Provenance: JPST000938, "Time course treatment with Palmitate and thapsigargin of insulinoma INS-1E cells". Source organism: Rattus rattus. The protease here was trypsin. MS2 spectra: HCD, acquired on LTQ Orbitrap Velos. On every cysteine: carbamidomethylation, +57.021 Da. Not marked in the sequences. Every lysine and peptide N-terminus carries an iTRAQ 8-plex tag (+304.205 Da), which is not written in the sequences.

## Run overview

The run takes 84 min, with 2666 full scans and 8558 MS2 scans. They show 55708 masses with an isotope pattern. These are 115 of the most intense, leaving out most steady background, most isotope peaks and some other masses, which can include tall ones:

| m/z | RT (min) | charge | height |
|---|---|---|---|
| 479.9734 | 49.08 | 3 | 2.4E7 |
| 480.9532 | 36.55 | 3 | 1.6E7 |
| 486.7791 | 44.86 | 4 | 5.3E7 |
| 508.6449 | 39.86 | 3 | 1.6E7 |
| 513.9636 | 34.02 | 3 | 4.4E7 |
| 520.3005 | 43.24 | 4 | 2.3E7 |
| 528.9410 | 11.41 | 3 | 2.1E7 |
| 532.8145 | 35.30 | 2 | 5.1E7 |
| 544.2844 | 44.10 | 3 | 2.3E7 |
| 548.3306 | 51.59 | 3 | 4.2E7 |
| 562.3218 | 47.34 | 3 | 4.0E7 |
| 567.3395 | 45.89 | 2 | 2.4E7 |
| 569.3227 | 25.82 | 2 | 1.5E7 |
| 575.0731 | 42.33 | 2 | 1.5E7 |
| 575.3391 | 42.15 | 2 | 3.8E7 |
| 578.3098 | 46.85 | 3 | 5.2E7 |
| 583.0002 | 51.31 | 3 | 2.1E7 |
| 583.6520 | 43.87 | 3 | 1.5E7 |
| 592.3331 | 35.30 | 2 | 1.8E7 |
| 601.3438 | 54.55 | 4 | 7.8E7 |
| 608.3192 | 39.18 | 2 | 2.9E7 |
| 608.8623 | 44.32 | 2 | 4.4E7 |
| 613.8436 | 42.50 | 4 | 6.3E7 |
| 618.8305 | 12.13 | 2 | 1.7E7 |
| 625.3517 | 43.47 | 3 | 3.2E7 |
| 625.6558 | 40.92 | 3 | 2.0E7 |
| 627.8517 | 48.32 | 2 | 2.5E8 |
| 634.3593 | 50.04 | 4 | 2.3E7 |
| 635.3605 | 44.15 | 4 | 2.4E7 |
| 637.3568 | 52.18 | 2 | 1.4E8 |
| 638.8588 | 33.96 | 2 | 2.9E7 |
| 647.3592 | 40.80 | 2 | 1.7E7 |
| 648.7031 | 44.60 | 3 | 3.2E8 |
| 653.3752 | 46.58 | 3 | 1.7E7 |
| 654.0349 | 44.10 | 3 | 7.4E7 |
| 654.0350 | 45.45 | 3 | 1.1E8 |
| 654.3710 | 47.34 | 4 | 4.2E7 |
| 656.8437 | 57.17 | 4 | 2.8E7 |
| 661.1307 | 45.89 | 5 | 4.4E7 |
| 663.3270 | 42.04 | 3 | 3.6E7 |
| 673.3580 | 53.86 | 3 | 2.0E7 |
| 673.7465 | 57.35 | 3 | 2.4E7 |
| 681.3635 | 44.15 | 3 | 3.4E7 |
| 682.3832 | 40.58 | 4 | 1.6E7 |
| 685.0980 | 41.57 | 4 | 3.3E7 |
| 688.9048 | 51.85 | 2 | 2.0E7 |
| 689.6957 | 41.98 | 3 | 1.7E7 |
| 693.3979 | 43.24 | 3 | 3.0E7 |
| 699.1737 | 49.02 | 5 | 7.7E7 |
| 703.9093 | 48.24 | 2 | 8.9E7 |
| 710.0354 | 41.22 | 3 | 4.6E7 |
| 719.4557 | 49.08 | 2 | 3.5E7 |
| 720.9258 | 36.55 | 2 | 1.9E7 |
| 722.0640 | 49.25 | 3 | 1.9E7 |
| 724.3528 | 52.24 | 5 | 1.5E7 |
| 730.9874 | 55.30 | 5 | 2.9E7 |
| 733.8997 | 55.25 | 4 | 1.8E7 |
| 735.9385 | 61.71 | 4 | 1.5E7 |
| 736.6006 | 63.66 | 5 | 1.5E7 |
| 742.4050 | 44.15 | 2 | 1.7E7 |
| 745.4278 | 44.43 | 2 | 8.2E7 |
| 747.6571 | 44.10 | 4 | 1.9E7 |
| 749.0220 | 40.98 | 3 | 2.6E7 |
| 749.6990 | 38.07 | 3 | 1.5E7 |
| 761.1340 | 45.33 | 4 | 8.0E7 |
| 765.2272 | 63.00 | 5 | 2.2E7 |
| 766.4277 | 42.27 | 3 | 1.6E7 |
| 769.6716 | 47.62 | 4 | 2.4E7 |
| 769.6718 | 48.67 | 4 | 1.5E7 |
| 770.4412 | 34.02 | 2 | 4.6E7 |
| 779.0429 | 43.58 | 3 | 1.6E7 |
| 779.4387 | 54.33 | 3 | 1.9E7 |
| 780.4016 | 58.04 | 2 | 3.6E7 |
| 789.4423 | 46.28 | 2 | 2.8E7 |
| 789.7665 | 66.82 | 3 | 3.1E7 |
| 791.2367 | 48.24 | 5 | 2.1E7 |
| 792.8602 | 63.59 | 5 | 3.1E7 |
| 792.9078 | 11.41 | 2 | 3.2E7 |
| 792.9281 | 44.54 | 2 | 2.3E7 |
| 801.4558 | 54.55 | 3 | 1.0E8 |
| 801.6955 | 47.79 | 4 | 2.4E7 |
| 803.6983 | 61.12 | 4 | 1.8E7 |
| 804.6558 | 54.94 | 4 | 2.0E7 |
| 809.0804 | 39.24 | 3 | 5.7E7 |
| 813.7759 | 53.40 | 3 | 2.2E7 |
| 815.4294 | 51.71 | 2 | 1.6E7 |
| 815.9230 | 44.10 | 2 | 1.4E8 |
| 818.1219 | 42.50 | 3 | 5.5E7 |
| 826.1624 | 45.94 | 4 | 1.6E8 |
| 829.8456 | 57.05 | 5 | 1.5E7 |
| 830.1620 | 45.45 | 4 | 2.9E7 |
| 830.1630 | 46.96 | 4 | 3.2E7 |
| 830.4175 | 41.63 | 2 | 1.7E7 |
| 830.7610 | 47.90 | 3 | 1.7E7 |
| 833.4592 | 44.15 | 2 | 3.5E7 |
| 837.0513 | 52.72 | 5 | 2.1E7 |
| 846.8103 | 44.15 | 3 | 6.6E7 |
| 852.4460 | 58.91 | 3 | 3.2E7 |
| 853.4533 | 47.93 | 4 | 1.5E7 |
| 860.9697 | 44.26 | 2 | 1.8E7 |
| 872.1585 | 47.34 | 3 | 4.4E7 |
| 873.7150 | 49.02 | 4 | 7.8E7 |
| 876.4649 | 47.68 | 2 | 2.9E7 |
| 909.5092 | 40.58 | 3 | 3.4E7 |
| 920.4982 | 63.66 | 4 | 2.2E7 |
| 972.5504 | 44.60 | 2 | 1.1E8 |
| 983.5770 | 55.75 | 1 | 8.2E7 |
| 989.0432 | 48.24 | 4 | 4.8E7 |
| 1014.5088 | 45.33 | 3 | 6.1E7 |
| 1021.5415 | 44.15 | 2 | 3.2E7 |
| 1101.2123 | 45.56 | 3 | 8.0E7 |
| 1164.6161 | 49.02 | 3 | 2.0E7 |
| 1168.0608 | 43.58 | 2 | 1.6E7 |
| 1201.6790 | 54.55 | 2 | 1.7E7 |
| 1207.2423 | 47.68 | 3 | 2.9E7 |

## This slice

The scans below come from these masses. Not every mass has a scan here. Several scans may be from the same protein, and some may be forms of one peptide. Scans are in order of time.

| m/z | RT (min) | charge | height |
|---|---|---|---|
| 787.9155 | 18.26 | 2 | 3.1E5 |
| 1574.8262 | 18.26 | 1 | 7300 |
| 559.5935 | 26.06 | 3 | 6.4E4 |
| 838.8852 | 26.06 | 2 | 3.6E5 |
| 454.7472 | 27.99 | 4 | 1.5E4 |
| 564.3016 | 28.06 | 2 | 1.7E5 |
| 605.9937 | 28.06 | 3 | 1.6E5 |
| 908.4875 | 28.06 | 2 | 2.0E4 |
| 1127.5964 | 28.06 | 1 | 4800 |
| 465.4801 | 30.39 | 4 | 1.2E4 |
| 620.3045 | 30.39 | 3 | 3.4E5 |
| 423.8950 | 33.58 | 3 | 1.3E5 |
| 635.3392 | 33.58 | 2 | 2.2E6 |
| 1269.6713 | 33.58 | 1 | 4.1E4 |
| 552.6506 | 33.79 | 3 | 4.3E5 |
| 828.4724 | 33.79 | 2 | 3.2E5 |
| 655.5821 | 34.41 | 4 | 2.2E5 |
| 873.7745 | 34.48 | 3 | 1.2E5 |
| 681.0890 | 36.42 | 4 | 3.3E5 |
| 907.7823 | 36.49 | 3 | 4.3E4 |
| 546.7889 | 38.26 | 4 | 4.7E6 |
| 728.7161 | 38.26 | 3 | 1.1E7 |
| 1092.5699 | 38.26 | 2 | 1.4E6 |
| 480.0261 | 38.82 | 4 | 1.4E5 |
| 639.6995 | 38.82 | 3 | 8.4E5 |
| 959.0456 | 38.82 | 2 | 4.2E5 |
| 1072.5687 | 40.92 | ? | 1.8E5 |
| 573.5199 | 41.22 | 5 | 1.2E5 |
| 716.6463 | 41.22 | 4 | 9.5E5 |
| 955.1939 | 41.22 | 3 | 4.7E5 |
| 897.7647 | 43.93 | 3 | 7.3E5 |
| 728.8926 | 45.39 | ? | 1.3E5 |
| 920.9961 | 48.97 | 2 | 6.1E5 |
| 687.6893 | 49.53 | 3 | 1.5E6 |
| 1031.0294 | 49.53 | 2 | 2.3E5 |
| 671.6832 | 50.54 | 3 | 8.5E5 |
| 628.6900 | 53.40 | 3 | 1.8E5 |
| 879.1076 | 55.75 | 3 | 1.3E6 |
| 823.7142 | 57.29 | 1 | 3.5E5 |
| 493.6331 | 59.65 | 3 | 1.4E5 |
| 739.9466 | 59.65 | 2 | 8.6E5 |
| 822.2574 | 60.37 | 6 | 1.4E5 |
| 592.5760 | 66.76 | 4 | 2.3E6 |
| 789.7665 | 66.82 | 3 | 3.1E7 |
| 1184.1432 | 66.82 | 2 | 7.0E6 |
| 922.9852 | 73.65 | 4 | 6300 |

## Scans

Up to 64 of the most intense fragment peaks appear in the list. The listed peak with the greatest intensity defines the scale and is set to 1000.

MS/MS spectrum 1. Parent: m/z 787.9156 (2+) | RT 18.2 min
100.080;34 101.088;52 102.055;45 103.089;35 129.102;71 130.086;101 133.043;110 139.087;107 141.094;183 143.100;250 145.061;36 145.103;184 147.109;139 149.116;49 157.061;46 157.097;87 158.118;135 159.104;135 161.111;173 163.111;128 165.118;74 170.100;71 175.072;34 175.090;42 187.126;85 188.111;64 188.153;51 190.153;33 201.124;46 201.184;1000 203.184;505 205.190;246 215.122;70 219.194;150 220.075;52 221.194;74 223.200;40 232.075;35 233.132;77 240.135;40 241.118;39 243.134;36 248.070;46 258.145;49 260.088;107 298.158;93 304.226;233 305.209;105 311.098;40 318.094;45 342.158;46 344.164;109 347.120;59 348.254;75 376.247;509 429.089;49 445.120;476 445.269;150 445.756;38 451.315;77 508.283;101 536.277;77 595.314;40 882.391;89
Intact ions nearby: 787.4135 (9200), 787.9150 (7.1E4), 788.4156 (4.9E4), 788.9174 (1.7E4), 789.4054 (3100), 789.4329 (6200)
Matched peaks:
102.055  immonium E
133.043  immonium C(cam)
305.209  tag ion
348.254  a1+
376.247  b1+
451.315  y1+
508.283  a2+
536.277  b2+
595.314  a3+
882.391  b6+
Rank 1: ACSSGDLEK
Confidence: very likely

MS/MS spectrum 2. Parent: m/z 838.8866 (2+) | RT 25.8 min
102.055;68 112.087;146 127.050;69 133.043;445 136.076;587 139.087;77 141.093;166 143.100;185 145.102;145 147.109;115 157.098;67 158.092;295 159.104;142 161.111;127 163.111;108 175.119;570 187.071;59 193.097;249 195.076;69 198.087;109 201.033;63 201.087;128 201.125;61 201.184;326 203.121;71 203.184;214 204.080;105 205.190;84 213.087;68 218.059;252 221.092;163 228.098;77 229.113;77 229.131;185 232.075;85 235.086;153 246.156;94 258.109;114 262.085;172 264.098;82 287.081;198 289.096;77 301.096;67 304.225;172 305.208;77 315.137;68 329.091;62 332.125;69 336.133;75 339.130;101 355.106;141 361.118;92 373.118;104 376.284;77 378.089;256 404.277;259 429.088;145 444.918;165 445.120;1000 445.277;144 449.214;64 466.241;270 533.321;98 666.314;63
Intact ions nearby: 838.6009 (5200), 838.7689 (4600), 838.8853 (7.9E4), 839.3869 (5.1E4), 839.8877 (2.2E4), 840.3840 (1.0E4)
Matched peaks:
102.055  immonium E
112.087  immonium R-NH3
133.043  immonium C(cam)
136.076  immonium Y
158.092  y1-NH3+
175.119  y1+
229.131  y2-NH3+
246.156  y2+
258.109  AEG internal
289.096  GCA internal
305.208  tag ion
361.118  CAE internal
376.284  a1+
378.089  CGC internal
404.277  b1+
449.214  y4-NH3+
466.241  y4+
533.321  b2+
666.314  y6+
Rank 1: VETCGCAEGYAR
Confidence: near certain

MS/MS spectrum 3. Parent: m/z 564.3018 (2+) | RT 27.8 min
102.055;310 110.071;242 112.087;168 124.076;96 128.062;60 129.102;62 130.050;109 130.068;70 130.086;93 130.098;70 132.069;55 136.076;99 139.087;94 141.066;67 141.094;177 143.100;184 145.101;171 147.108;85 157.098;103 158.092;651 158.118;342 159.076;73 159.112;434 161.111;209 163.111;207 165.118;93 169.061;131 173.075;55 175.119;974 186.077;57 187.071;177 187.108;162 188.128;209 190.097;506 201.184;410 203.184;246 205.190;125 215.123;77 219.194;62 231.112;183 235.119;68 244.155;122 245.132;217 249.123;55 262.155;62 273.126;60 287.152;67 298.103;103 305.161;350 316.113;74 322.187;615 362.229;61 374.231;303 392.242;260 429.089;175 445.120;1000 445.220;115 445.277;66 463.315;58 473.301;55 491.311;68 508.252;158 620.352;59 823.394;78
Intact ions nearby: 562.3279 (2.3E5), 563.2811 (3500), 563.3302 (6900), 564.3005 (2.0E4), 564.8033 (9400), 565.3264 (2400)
Matched peaks:
102.055  immonium E
112.087  immonium R-NH3
158.092  y1-NH3+
175.119  y1+
298.103  EGE-H2O internal
305.161  y2-NH3+
316.113  EGE internal
322.187  y2+
392.242  b1+
463.315  a2+
473.301  b2-H2O+
491.311  b2+
508.252  y4+
620.352  b3+
Rank 1: SVEGEFR
Confidence: near certain

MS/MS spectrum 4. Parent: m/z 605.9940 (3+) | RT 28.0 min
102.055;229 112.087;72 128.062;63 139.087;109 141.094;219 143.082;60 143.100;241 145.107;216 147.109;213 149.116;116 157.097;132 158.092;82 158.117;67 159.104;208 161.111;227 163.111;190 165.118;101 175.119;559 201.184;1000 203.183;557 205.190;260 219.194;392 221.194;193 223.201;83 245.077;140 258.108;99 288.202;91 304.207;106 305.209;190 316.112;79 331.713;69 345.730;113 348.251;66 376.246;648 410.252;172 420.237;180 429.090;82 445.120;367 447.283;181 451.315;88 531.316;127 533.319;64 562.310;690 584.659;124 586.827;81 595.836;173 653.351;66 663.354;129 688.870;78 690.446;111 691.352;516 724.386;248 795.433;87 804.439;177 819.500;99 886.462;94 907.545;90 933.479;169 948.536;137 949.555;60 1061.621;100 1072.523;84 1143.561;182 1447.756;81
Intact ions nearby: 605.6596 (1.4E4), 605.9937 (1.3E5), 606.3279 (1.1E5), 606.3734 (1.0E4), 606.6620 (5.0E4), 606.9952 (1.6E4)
Matched peaks:
102.055  immonium E
112.087  immonium R-NH3
158.092  y1-NH3+
175.119  y1+
304.207  y2++
305.209  tag ion
316.112  ADE internal
348.251  a1+
376.246  b1+
447.283  b2+
562.310  b3+
584.659  parent-CH4SO+++
663.354  a4+
690.446  y3-CH4SO+
691.352  b4+
804.439  b5+
819.500  y4-CH4SO+
933.479  b6+
948.536  y5-CH4SO+
949.555  y5-CH4SO+ isotope
1061.621  y6-CH4SO+
Rank 1: AADELEEM[Oxidation]KR
Confidence: near certain

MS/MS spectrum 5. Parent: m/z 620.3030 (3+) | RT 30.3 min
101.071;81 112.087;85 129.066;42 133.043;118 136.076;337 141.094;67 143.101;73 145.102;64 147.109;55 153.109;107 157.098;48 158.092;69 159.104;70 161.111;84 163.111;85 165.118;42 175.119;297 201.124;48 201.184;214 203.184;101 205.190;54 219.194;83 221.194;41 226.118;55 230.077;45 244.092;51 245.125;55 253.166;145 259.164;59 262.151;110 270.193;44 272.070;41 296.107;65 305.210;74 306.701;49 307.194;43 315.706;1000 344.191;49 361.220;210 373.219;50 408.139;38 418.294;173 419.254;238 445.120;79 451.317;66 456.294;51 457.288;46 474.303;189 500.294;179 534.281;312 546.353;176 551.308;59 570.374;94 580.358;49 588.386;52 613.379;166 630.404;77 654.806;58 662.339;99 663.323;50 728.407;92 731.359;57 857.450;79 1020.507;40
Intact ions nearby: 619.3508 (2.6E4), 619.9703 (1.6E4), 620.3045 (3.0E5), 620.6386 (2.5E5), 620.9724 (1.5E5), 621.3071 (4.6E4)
Matched peaks:
101.071  immonium Q
112.087  immonium R-NH3
133.043  immonium C(cam)
136.076  immonium Y
158.092  y1-NH3+
175.119  y1+
244.092  DQ internal
245.125  y2-NH3+
259.164  y4++
262.151  y2+
270.193  IR internal
305.210  tag ion
306.701  y5-H2O++
307.194  y5-NH3++
315.706  y5++
344.191  y3-NH3+
361.220  y3+
373.219  y6++
408.139  YED internal
419.254  b1+
456.294  IRVS internal
500.294  y4-NH3+
534.281  b2+
613.379  y5-NH3+
630.404  y5+
654.806  y10-NH3++
662.339  b3+
663.323  y10++
728.407  y6-NH3+
857.450  y7-NH3+
1020.507  y8-NH3+
Rank 1: NDQCYEDIRVSR
Confidence: near certain

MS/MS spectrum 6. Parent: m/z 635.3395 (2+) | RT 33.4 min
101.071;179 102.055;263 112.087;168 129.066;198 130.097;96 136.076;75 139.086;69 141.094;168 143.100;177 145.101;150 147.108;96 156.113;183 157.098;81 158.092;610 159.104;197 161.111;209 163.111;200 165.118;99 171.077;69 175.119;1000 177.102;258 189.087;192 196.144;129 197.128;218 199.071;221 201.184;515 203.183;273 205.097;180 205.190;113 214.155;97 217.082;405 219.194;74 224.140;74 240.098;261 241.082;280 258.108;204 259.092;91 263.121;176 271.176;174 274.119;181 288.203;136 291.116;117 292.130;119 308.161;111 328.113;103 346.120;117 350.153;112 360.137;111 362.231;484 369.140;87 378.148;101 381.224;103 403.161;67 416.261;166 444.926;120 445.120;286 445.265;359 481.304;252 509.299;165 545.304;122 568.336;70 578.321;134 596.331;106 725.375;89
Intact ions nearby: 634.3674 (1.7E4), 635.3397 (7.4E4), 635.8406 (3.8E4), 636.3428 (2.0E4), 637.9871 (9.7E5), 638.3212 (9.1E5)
Matched peaks:
101.071  immonium Q
102.055  immonium E
112.087  immonium R-NH3
158.092  y1-NH3+
175.119  y1+
271.176  y2-NH3+
288.203  y2+
328.113  SEE-H2O internal
346.120  SEE internal
362.231  b1+
416.261  y3+
481.304  a2+
509.299  b2+
545.304  y4+
568.336  a3+
578.321  b3-H2O+
596.331  b3+
725.375  b4+
Rank 1: GFSEEQLR
Confidence: near certain

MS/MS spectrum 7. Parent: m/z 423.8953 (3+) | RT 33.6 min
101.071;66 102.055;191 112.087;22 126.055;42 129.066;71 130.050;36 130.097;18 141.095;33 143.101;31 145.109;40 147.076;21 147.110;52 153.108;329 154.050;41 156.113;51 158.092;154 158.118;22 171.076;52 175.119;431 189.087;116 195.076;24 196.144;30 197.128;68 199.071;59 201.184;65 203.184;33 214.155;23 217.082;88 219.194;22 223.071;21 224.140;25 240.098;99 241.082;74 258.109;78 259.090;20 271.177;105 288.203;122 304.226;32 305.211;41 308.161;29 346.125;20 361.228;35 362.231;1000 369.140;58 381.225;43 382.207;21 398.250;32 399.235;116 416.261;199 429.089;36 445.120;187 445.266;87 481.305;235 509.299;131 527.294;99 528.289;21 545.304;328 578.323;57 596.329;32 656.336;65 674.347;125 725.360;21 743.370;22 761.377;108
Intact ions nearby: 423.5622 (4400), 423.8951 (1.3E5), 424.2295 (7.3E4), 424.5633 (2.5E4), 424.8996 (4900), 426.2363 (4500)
Same neutral mass as scan 6, in a different charge state and at about the same time. Recurring here: that scan's b1+, b2+, b3+, y1+, y2+, y3+ and y4+.
Matched peaks:
101.071  immonium Q
102.055  immonium E
112.087  immonium R-NH3
158.092  y1-NH3+
175.119  y1+
189.087  SE-CO internal
199.071  SE-H2O internal
217.082  SE internal
240.098  EQ-H2O internal
241.082  EE-H2O internal
258.109  EQ internal
259.090  EE internal
271.177  y2-NH3+
288.203  y2+
305.211  tag ion
346.125  SEE internal
362.231  b1+
398.250  y3-H2O+
399.235  y3-NH3+
416.261  y3+
481.305  a2+
509.299  b2+
527.294  y4-H2O+
528.289  y4-H2O+ isotope
545.304  y4+
578.323  b3-H2O+
596.329  b3+
656.336  y5-H2O+
674.347  y5+
743.370  y6-H2O+
761.377  y6+
Rank 1: GFSEEQLR
Confidence: near certain

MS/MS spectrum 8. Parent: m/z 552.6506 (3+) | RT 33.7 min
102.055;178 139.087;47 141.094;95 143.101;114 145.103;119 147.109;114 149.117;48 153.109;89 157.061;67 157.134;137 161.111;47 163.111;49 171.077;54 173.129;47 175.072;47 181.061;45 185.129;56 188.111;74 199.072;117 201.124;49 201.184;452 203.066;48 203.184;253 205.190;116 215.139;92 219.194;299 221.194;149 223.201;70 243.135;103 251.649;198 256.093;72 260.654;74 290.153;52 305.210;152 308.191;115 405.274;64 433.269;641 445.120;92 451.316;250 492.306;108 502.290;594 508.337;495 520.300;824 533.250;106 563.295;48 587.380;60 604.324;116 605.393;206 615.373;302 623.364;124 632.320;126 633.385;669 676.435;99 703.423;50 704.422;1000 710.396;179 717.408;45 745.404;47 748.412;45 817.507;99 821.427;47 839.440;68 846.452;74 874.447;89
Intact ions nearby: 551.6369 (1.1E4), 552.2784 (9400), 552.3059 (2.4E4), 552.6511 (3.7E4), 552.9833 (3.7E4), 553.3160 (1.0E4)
Matched peaks:
102.055  immonium E
157.134  LA-CO internal
173.129  SL-CO internal
175.072  SD-CO internal
185.129  LA internal
201.124  SL internal
203.066  SD internal
215.139  IE-CO internal
243.135  IE internal
305.210  tag ion
405.274  a1+
433.269  b1+
451.316  y1+
492.306  a2+
502.290  b2-H2O+
508.337  y2+
520.300  b2+
605.393  a3+
615.373  b3-H2O+
623.364  y3+
633.385  b3+
676.435  a4+
704.422  b4+
710.396  y4+
817.507  b5+
821.427  y5-H2O+
839.440  y5+
Rank 1: QSLAIESDGK
Confidence: near certain

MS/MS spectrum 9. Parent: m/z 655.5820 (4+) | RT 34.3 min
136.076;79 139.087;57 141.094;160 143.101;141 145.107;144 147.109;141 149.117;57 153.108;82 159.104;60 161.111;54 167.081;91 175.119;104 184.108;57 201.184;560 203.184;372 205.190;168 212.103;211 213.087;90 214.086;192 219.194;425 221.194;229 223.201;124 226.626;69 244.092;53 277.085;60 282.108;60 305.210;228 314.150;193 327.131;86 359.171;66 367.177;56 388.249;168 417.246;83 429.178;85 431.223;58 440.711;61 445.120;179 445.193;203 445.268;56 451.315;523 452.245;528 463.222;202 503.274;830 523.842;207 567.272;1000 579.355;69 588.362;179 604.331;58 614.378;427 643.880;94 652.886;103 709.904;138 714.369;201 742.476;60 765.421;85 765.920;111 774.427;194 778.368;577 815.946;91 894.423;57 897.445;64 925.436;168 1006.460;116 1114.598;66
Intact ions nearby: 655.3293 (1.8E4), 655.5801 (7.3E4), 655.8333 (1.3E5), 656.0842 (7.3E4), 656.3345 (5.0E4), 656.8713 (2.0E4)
Matched peaks:
136.076  immonium Y
305.210  tag ion
327.131  DPN internal
359.171  PNF internal
451.315  y1+
452.245  b1+
503.274  b2-CH4SO+
523.842  y3++
567.272  b2+
579.355  y4-H2O++
588.362  y4++
614.378  y2+
643.880  y5-H2O++
652.886  y5++
709.904  y6++
714.369  b4-CH4SO+
765.421  y7-H2O++
765.920  y7-NH3++
774.427  y7++
778.368  b4+
897.445  a5+
925.436  b5+
Rank 1: M[Oxidation]DPNFM[Oxidation]ENEEKYK
Confidence: near certain

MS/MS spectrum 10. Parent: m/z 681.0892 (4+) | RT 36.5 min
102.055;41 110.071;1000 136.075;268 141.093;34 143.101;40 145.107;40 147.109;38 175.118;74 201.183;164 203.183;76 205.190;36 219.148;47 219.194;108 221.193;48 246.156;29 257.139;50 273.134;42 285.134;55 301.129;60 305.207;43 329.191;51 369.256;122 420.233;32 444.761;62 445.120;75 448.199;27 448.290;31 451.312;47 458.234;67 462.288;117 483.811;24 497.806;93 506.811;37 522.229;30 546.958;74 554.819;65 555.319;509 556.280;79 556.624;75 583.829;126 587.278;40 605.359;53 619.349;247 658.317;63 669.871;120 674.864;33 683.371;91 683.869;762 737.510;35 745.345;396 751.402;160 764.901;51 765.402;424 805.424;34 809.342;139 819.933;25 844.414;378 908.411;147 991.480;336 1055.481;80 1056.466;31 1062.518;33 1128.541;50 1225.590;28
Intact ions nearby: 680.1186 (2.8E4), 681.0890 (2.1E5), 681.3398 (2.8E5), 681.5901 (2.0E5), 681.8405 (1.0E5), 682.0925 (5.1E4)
Matched peaks:
102.055  immonium E
110.071  immonium H
136.075  immonium Y
175.118  y1+
246.156  y2+
257.139  HF-CO internal
273.134  YH-CO internal
285.134  HF internal
301.129  YH internal
305.207  tag ion
329.191  y3-CH4SO+
369.256  b1++
448.199  YHF internal
458.234  y4-CH4SO+
462.288  b3++
497.806  b4++
522.229  y4+
555.319  b5++
556.280  b10+++
556.624  b10+++ isotope
583.829  b6++
587.278  y5-CH4SO+
619.349  b7++
658.317  y6-CH4SO+
674.864  b8-H2O++
683.869  b8++
737.510  b1+
745.345  y7-CH4SO+
765.402  b9++
809.342  y7+
844.414  y8-CH4SO+
908.411  y8+
991.480  y9-CH4SO+
1055.481  y9+
1128.541  y10-CH4SO+
Rank 1: KGEADGAEYHFVSAEEM[Oxidation]AR
Confidence: near certain

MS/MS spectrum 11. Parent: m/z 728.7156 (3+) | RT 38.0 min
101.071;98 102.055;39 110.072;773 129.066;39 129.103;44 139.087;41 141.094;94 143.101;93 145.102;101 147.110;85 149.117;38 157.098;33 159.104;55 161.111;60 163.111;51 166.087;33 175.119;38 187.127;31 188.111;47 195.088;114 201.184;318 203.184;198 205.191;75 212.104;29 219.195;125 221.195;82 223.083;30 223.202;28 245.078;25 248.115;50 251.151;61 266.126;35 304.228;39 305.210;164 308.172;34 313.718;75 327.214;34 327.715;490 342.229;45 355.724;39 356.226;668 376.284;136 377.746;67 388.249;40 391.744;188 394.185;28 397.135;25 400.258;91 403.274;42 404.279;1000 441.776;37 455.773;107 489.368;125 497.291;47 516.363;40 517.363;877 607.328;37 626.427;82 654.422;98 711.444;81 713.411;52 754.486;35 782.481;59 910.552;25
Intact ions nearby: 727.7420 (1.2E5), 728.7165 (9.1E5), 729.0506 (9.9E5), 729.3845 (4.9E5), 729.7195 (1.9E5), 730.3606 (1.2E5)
Matched peaks:
101.071  immonium Q
102.055  immonium E
110.072  immonium H
129.066  GA internal
166.087  y1+
195.088  HG internal
245.078  DE internal
251.151  LH internal
266.126  HGA internal
305.210  tag ion
308.172  LHG internal
327.715  b3++
356.226  b4++
376.284  a1+
391.744  b5++
394.185  HGAQ internal
404.279  b1+
455.773  b6++
489.368  a2+
497.291  b7-H2O++
517.363  b2+
607.328  b9++
626.427  a3+
654.422  b3+
711.444  b4+
713.411  y3+
754.486  a5+
782.481  b5+
Rank 1: VLHGAQTSDEEKDF
Confidence: near certain

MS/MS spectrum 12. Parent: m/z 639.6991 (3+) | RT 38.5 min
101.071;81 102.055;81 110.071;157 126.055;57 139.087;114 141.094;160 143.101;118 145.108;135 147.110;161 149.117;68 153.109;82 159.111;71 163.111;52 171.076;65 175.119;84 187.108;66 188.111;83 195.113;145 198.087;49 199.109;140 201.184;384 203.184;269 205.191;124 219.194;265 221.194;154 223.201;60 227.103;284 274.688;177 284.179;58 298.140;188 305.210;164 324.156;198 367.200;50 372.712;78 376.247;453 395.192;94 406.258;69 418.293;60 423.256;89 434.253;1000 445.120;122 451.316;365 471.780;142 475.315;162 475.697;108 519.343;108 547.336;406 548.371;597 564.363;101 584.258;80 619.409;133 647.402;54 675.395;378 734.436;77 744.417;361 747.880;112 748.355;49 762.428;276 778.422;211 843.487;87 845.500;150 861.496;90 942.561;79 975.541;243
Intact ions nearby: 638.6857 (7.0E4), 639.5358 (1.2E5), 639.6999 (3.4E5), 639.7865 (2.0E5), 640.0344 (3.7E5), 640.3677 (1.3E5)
Matched peaks:
101.071  immonium Q
102.055  immonium E
159.111  SV-CO internal
187.108  SV internal
195.113  PP internal
199.109  PE-CO internal
227.103  PE internal
274.688  y2++
298.140  PEA internal
305.210  tag ion
324.156  PPE internal
395.192  PPEA internal
406.258  a1+
423.256  y5++
434.253  b1+
451.316  y1+
471.780  y6++
519.343  a2+
547.336  b2+
548.371  y2+
619.409  y3+
647.402  a3+
675.395  b3+
734.436  a4+
744.417  b4-H2O+
762.428  b4+
843.487  b5-H2O+
845.500  y5+
861.496  b5+
942.561  y6+
975.541  b6+
Rank 1: ELQSVNPPEAPK
Confidence: near certain

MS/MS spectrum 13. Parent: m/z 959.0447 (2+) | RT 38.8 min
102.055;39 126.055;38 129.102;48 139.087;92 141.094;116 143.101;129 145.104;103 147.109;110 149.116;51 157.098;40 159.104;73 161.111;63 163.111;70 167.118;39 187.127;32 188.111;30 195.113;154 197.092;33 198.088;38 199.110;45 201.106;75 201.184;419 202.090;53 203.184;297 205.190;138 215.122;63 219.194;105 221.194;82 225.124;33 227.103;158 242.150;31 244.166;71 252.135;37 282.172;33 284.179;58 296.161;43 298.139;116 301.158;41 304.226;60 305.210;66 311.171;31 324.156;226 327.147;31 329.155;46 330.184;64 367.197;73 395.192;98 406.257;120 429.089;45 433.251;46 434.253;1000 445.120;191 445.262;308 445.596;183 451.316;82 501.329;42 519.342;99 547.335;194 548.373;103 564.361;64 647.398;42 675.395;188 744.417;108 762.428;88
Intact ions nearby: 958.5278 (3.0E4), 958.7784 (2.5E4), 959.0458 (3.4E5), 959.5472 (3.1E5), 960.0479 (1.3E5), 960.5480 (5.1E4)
The same neutral mass as scan 12, at another charge and at about the same time. Shared peaks include that scan's b1+, b2+, b3+, b4+, y1+ and y2+.
Matched peaks:
102.055  immonium E
298.139  PEA internal
305.210  tag ion
311.171  VNP internal
324.156  PPE internal
395.192  PPEA internal
406.257  a1+
434.253  b1+
451.316  y1+
519.342  a2+
547.335  b2+
548.373  y2+
647.398  a3+
675.395  b3+
744.417  b4-H2O+
762.428  b4+
Rank 1: ELQSVNPPEAPK
Confidence: near certain

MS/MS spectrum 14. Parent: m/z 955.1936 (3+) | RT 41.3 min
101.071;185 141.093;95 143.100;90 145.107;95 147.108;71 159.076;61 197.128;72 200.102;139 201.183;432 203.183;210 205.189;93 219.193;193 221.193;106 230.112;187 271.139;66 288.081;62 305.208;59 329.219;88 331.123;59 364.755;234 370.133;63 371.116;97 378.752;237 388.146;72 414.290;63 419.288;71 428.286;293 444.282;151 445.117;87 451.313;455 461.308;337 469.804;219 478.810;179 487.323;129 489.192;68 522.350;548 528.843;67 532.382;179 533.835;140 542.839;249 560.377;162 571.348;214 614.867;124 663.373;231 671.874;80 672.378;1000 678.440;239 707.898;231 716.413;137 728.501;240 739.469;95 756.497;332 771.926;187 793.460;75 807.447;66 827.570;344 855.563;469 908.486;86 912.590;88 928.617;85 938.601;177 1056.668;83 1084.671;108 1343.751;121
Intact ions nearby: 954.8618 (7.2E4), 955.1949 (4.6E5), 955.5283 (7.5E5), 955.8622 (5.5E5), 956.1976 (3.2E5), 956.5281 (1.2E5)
Matched peaks:
101.071  immonium Q
197.128  VP internal
200.102  AQ internal
230.112  TQ internal
271.139  AQA internal
288.081  DDG internal
305.208  tag ion
329.219  b3++
331.123  GSDA internal
378.752  b4++
388.146  QGSD internal
428.286  b5++
451.313  y1+
461.308  b1+
469.804  b6-H2O++
478.810  b6++
522.350  y2+
532.382  a2+
533.835  b7-H2O++
542.839  b7++
560.377  b2+
571.348  b8++
614.867  b9++
663.373  b10-H2O++
672.378  b10++
678.440  y4+
707.898  b11++
728.501  a4+
739.469  b4-NH3+
756.497  b4+
771.926  b12++
793.460  y5+
807.447  b13++
827.570  a5+
855.563  b5+
908.486  y6+
938.601  b6-H2O+
1056.668  a7+
1084.671  b7+
1343.751  b10+
Rank 1: RVPVVTQGSDAQALTQDDGVAK
Confidence: near certain

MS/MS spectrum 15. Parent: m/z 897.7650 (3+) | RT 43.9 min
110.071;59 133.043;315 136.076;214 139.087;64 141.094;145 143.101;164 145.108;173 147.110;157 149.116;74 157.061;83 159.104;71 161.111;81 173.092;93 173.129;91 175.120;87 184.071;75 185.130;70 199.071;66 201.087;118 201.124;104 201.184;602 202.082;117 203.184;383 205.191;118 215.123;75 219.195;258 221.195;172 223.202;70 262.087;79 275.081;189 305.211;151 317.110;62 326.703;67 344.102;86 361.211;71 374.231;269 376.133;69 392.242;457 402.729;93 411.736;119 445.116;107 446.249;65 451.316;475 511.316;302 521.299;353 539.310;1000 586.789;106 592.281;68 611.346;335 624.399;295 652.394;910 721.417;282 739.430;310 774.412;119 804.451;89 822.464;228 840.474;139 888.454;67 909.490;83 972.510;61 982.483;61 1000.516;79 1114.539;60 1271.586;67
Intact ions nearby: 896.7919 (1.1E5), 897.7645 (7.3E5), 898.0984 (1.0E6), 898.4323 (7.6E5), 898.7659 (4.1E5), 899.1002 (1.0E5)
Matched peaks:
133.043  immonium C(cam)
136.076  immonium Y
173.092  AE-CO internal
173.129  IS-CO internal
184.071  NS-H2O internal
185.130  LA internal
201.087  AE internal
201.124  IS internal
202.082  NS internal
262.087  TC internal
275.081  CN internal
305.211  tag ion
317.110  SDN internal
376.133  TCN internal
392.242  b1+
451.316  y1+
511.316  a2+
521.299  b2-H2O+
539.310  b2+
611.346  y2+
624.399  a3+
652.394  b3+
721.417  b4-H2O+
739.430  b4+
774.412  y3+
822.464  b5-H2O+
840.474  b5+
888.454  y4+
972.510  a6+
982.483  b6-H2O+
1000.516  b6+
1114.539  b7+
1271.586  b9-NH3+
Rank 1: SFISTCNSSLAESDNYCK
Confidence: near certain

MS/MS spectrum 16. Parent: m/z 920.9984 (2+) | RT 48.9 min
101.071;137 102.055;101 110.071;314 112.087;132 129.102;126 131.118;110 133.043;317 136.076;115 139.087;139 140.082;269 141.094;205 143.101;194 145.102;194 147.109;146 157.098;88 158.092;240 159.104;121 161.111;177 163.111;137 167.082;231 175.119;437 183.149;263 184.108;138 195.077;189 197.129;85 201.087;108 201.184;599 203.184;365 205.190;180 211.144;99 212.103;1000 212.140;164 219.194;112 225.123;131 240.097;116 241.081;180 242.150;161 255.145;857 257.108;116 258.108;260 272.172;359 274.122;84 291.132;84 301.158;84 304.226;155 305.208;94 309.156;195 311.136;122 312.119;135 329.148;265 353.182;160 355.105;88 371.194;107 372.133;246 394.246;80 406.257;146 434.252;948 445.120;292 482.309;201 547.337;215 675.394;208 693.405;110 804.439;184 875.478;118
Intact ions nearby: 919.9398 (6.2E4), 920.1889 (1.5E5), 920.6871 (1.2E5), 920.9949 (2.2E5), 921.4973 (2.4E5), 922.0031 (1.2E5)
Matched peaks:
101.071  immonium Q
102.055  immonium E
112.087  immonium R-NH3
133.043  immonium C(cam)
158.092  y1-NH3+
175.119  y1+
255.145  y2-NH3+
272.172  y2+
305.208  tag ion
309.156  PNP internal
311.136  QEA-H2O internal
329.148  QEA internal
353.182  LQE-H2O internal
371.194  LQE internal
372.133  CPN internal
406.257  a1+
434.252  b1+
482.309  y4+
547.337  b2+
675.394  b3+
693.405  y6+
804.439  b4+
875.478  b5+
Rank 1: ELQEALCPNPLPR
Confidence: near certain

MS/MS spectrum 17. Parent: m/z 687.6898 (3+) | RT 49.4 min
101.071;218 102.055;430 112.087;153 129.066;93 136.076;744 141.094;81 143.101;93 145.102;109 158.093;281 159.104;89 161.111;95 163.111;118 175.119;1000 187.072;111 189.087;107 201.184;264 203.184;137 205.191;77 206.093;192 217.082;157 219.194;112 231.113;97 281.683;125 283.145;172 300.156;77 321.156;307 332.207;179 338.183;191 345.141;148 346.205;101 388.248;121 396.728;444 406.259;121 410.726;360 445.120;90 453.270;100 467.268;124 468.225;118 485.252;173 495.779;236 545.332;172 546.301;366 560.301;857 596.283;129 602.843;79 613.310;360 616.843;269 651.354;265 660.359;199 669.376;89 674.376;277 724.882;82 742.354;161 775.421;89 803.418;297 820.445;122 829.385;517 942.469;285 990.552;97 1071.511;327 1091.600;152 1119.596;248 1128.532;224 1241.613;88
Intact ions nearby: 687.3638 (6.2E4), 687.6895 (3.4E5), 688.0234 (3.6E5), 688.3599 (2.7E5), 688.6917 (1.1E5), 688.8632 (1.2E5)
Matched peaks:
101.071  immonium Q
102.055  immonium E
112.087  immonium R-NH3
136.076  immonium Y
158.093  y1-NH3+
175.119  y1+
187.072  GE internal
189.087  SE-CO internal
217.082  SE internal
281.683  b2++
300.156  ELG internal
321.156  y2-NH3+
338.183  y2+
345.141  SEQ internal
346.205  b3++
406.259  b1+
410.726  b4++
467.268  b5++
468.225  y3-NH3+
485.252  y3+
495.779  b6++
545.332  b2-NH3+
560.301  b7++
596.283  y4-NH3+
613.310  y4+
616.843  b8++
651.354  b9-H2O++
660.359  b9++
674.376  b3-NH3+
724.882  b10++
742.354  y5+
803.418  b4-NH3+
820.445  b4+
829.385  y6+
942.469  y7+
990.552  b6+
1071.511  y8+
1091.600  a7+
1119.596  b7+
1128.532  y9+
1241.613  y10+
Rank 1: TREELGELSEQFYR
Confidence: near certain

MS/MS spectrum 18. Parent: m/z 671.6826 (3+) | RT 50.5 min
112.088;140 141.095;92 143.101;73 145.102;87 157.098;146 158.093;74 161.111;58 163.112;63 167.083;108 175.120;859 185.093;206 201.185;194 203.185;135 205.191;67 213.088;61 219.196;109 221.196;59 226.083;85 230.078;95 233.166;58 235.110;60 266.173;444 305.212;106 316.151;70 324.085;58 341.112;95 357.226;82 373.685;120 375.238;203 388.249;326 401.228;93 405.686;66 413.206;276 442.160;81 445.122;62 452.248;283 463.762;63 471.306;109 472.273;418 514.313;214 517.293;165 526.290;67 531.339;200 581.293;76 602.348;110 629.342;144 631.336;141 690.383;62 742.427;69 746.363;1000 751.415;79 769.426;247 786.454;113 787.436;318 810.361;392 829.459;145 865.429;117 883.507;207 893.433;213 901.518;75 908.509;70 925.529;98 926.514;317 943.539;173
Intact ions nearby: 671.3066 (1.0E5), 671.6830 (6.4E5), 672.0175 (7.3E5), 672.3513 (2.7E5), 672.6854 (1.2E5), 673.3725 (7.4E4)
Matched peaks:
112.088  immonium R-NH3
158.093  y1-NH3+
175.120  y1+
266.173  y4++
305.212  tag ion
316.151  SLD internal
357.226  LSR internal
401.228  y3-NH3+
413.206  PSLD internal
452.248  b1+
463.762  y8-NH3++
472.273  y8++
514.313  y4-NH3+
517.293  b2-CH4SO+
526.290  PSLDL internal
531.339  y4+
581.293  b2+
602.348  y10++
629.342  y5-NH3+
631.336  b3-CH4SO+
742.427  y6-NH3+
746.363  b4-CH4SO+
810.361  b4+
829.459  y7-NH3+
893.433  b5-CH4SO+
925.529  y8-H2O+
926.514  y8-NH3+
943.539  y8+
Rank 1: M[Oxidation]ENDFLPSLDLSRR
Confidence: very likely

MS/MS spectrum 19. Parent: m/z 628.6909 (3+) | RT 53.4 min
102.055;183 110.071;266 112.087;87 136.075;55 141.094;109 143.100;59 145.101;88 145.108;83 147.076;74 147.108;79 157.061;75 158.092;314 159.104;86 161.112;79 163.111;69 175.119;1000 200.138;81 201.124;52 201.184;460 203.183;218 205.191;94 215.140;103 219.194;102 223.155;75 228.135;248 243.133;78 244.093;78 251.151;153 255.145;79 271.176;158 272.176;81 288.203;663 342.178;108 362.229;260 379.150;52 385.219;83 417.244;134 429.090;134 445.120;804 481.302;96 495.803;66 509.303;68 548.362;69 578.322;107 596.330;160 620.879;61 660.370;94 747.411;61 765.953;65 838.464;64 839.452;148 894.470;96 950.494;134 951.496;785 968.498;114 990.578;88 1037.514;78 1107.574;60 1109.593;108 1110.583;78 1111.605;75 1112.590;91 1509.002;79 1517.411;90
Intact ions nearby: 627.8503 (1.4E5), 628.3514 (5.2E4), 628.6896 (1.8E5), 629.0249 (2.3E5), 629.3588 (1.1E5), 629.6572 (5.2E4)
Matched peaks: no ion series assigned
Rank 1: none found

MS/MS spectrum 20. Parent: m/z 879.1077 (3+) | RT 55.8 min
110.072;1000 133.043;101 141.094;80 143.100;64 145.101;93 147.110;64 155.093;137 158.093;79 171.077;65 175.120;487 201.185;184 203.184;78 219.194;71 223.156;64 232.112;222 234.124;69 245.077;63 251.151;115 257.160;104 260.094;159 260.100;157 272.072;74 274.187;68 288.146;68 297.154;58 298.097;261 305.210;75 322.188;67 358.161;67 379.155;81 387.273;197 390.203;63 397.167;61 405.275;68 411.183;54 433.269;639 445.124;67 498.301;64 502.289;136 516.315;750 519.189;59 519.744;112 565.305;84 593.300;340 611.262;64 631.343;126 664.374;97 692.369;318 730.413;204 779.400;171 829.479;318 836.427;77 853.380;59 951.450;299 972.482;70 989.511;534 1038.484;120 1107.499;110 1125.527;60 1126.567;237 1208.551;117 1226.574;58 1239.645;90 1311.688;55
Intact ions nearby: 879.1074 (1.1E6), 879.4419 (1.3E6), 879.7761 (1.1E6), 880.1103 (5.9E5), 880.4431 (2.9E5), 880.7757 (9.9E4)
Matched peaks:
110.072  immonium H
133.043  immonium C(cam)
158.093  y1-NH3+
175.120  y1+
223.156  LH-CO internal
245.077  DE internal
251.151  LH internal
257.160  y2-NH3+
274.187  y2+
298.097  HC internal
305.210  tag ion
322.188  ALH internal
358.161  DEL internal
387.273  y3+
397.167  HCV internal
405.275  a1+
411.183  LHC internal
433.269  b1+
498.301  y4-H2O+
516.315  y4+
565.305  a2+
593.300  b2+
631.343  y5+
664.374  a3+
692.369  b3+
730.413  y6+
779.400  b4+
829.479  y7+
836.427  b5+
951.450  b6+
972.482  y18++
989.511  y8+
1038.484  b7+
1107.499  b8-H2O+
1125.527  b8+
1126.567  y9+
1208.551  b9-H2O+
1226.574  b9+
1239.645  y10+
Rank 1: QCVSGDSSTVALHCVVDELVR
Confidence: near certain

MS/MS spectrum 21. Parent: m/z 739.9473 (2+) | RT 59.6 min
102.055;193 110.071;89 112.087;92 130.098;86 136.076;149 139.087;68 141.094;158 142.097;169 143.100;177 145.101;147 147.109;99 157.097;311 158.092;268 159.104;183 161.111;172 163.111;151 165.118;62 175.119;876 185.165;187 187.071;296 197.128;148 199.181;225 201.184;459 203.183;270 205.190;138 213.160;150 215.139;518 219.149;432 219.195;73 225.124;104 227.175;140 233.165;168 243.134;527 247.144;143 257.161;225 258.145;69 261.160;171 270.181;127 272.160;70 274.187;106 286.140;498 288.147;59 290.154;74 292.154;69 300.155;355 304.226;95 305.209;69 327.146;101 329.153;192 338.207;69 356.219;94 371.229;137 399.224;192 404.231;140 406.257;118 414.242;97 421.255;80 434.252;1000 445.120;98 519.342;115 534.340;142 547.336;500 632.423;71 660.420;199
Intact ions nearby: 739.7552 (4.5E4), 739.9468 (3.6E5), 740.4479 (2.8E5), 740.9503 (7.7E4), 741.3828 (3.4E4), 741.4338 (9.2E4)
Matched peaks:
102.055  immonium E
112.087  immonium R-NH3
158.092  y1-NH3+
175.119  y1+
257.161  y2-NH3+
270.181  IVG internal
274.187  y2+
286.140  VGE internal
300.155  GEI internal
305.209  tag ion
399.224  IVGE internal
404.231  y3-NH3+
406.257  a1+
421.255  y3+
434.252  b1+
519.342  a2+
534.340  y4+
547.336  b2+
632.423  a3+
660.420  b3+
Rank 1: ELIVGEIFVR
Confidence: near certain

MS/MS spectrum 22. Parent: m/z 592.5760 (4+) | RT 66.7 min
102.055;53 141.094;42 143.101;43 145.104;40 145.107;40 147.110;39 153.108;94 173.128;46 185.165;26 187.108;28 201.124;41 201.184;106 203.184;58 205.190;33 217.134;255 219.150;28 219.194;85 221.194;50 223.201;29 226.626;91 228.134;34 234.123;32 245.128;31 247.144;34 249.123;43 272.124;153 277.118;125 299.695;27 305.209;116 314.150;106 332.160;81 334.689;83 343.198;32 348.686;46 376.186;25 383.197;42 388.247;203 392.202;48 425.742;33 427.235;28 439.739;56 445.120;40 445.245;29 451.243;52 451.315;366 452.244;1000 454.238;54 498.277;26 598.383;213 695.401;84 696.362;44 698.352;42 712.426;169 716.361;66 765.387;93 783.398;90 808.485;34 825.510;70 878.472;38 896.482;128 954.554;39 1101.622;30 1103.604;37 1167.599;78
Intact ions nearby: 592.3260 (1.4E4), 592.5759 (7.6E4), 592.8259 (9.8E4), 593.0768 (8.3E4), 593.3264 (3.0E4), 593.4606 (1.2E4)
Matched peaks:
102.055  immonium E
173.128  SL-CO internal
201.124  SL internal
217.134  PF-CO internal
219.150  VF-CO internal
228.134  LN internal
245.128  PF internal
247.144  VF internal
249.123  FE-CO internal
272.124  VGD internal
277.118  FE internal
299.695  y2++
305.209  tag ion
314.150  PFS-H2O internal
332.160  PFS internal
376.186  VFE internal
445.245  PFSL internal
451.315  y1+
452.244  b1+
598.383  y2+
695.401  y3-NH3+
696.362  b3+
712.426  y3+
765.387  b4-H2O+
783.398  b4+
808.485  y4-NH3+
825.510  y4+
878.472  b5-H2O+
896.482  b5+
954.554  y5+
1101.622  y6+
1103.604  b8-CH4SO+
1167.599  b8+
Rank 1: M[Oxidation]PFSLVGDVFELNFK
Confidence: near certain

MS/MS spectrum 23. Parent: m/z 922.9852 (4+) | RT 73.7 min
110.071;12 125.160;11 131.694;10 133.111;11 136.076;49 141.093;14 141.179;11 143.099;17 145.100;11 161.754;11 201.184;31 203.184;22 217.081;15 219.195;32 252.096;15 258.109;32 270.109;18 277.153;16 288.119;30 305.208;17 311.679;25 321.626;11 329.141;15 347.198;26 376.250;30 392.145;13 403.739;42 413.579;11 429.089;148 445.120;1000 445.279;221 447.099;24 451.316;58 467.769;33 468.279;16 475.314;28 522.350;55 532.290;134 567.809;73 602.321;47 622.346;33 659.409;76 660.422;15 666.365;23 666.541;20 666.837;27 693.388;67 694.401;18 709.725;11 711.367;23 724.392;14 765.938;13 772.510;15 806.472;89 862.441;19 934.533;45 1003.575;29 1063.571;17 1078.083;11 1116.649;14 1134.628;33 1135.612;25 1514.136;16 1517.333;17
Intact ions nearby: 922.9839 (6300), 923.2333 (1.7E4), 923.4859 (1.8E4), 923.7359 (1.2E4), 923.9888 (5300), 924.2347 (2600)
Matched peaks: no ion series assigned
Rank 1: not identified

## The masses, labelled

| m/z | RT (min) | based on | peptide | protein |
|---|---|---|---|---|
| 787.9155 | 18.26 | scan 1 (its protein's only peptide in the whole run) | ACSSGDLEK | Wnt4 (rests on one peptide) |
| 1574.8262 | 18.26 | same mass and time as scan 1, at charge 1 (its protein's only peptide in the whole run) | ACSSGDLEK | Wnt4 (rests on one peptide) |
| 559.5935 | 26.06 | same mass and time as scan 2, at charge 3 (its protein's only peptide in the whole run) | VETCGCAEGYAR | Vps26c (rests on one peptide) |
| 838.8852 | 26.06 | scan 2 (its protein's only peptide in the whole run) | VETCGCAEGYAR | Vps26c (rests on one peptide) |
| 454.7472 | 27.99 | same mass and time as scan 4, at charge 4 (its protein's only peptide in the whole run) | AADELEEM[Oxidation]KR | Tceal1 (rests on one peptide) |
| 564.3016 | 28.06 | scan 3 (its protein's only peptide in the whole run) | SVEGEFR | Spout1 (rests on one peptide) |
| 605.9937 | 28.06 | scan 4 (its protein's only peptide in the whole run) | AADELEEM[Oxidation]KR | Tceal1 (rests on one peptide) |
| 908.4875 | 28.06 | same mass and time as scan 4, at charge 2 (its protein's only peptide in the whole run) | AADELEEM[Oxidation]KR | Tceal1 (rests on one peptide) |
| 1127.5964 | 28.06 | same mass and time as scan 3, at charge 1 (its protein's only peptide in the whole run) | SVEGEFR | Spout1 (rests on one peptide) |
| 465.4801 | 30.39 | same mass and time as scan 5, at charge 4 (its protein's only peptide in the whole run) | NDQCYEDIRVSR | Coro1b (rests on one peptide) |
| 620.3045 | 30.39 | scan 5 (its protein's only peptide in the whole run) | NDQCYEDIRVSR | Coro1b (rests on one peptide) |
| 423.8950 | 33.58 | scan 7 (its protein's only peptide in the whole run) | GFSEEQLR | Tagln3 (rests on one peptide) |
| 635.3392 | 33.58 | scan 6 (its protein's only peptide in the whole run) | GFSEEQLR | Tagln3 (rests on one peptide) |
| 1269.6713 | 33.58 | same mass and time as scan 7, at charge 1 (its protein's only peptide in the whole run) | GFSEEQLR | Tagln3 (rests on one peptide) |
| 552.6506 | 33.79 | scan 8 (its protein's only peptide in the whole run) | QSLAIESDGK | Pctp (rests on one peptide) |
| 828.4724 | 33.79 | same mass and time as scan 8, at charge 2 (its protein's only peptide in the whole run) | QSLAIESDGK | Pctp (rests on one peptide) |
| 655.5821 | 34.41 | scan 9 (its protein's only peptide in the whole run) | M[Oxidation]DPNFM[Oxidation]ENEEKYK | Pre-mRNA-splicing factor CWC22 homolog (A0ABK0LKE9) (rests on one peptide) |
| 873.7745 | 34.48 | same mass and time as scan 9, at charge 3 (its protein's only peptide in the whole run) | M[Oxidation]DPNFM[Oxidation]ENEEKYK | Pre-mRNA-splicing factor CWC22 homolog (A0ABK0LKE9) (rests on one peptide) |
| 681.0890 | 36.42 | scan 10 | KGEADGAEYHFVSAEEM[Oxidation]AR | Mpp1 |
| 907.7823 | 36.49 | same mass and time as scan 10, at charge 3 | KGEADGAEYHFVSAEEM[Oxidation]AR | Mpp1 |
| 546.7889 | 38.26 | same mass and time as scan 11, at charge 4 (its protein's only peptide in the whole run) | VLHGAQTSDEEKDF | Slirp (rests on one peptide) |
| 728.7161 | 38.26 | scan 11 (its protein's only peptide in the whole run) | VLHGAQTSDEEKDF | Slirp (rests on one peptide) |
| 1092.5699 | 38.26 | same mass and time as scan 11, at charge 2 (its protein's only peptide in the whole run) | VLHGAQTSDEEKDF | Slirp (rests on one peptide) |
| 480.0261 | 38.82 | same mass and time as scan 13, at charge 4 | ELQSVNPPEAPK | Gpkow |
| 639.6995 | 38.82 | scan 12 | ELQSVNPPEAPK | Gpkow |
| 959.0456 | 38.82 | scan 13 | ELQSVNPPEAPK | Gpkow |
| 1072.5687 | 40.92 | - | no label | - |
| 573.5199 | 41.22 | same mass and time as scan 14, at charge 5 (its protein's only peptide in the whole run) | RVPVVTQGSDAQALTQDDGVAK | C3 (rests on one peptide) |
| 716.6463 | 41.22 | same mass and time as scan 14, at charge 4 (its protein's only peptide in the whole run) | RVPVVTQGSDAQALTQDDGVAK | C3 (rests on one peptide) |
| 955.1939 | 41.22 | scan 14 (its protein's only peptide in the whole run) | RVPVVTQGSDAQALTQDDGVAK | C3 (rests on one peptide) |
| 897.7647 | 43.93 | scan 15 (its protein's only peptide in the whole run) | SFISTCNSSLAESDNYCK | Dicer1 (rests on one peptide) |
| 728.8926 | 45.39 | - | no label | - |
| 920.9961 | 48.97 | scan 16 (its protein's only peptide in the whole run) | ELQEALCPNPLPR | Hap1 (rests on one peptide) |
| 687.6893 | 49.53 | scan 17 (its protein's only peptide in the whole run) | TREELGELSEQFYR | Lonp2 (rests on one peptide) |
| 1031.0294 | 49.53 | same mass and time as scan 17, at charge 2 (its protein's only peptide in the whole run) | TREELGELSEQFYR | Lonp2 (rests on one peptide) |
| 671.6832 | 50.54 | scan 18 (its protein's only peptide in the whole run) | M[Oxidation]ENDFLPSLDLSRR | Ocrl (rests on one peptide) |
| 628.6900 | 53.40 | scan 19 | no label | - |
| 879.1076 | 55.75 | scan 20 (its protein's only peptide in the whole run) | QCVSGDSSTVALHCVVDELVR | Cars2 (rests on one peptide) |
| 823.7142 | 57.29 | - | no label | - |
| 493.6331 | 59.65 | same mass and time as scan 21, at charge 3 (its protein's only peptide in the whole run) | ELIVGEIFVR | Dnajc13 (rests on one peptide) |
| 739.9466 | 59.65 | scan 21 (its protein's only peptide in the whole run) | ELIVGEIFVR | Dnajc13 (rests on one peptide) |
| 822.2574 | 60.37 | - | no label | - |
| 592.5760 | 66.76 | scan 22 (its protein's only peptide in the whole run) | M[Oxidation]PFSLVGDVFELNFK | Rpn2 (rests on one peptide) |
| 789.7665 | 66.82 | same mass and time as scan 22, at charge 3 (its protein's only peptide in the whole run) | M[Oxidation]PFSLVGDVFELNFK | Rpn2 (rests on one peptide) |
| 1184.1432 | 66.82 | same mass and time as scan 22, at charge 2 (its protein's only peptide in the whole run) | M[Oxidation]PFSLVGDVFELNFK | Rpn2 (rests on one peptide) |
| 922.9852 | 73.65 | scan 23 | no label | - |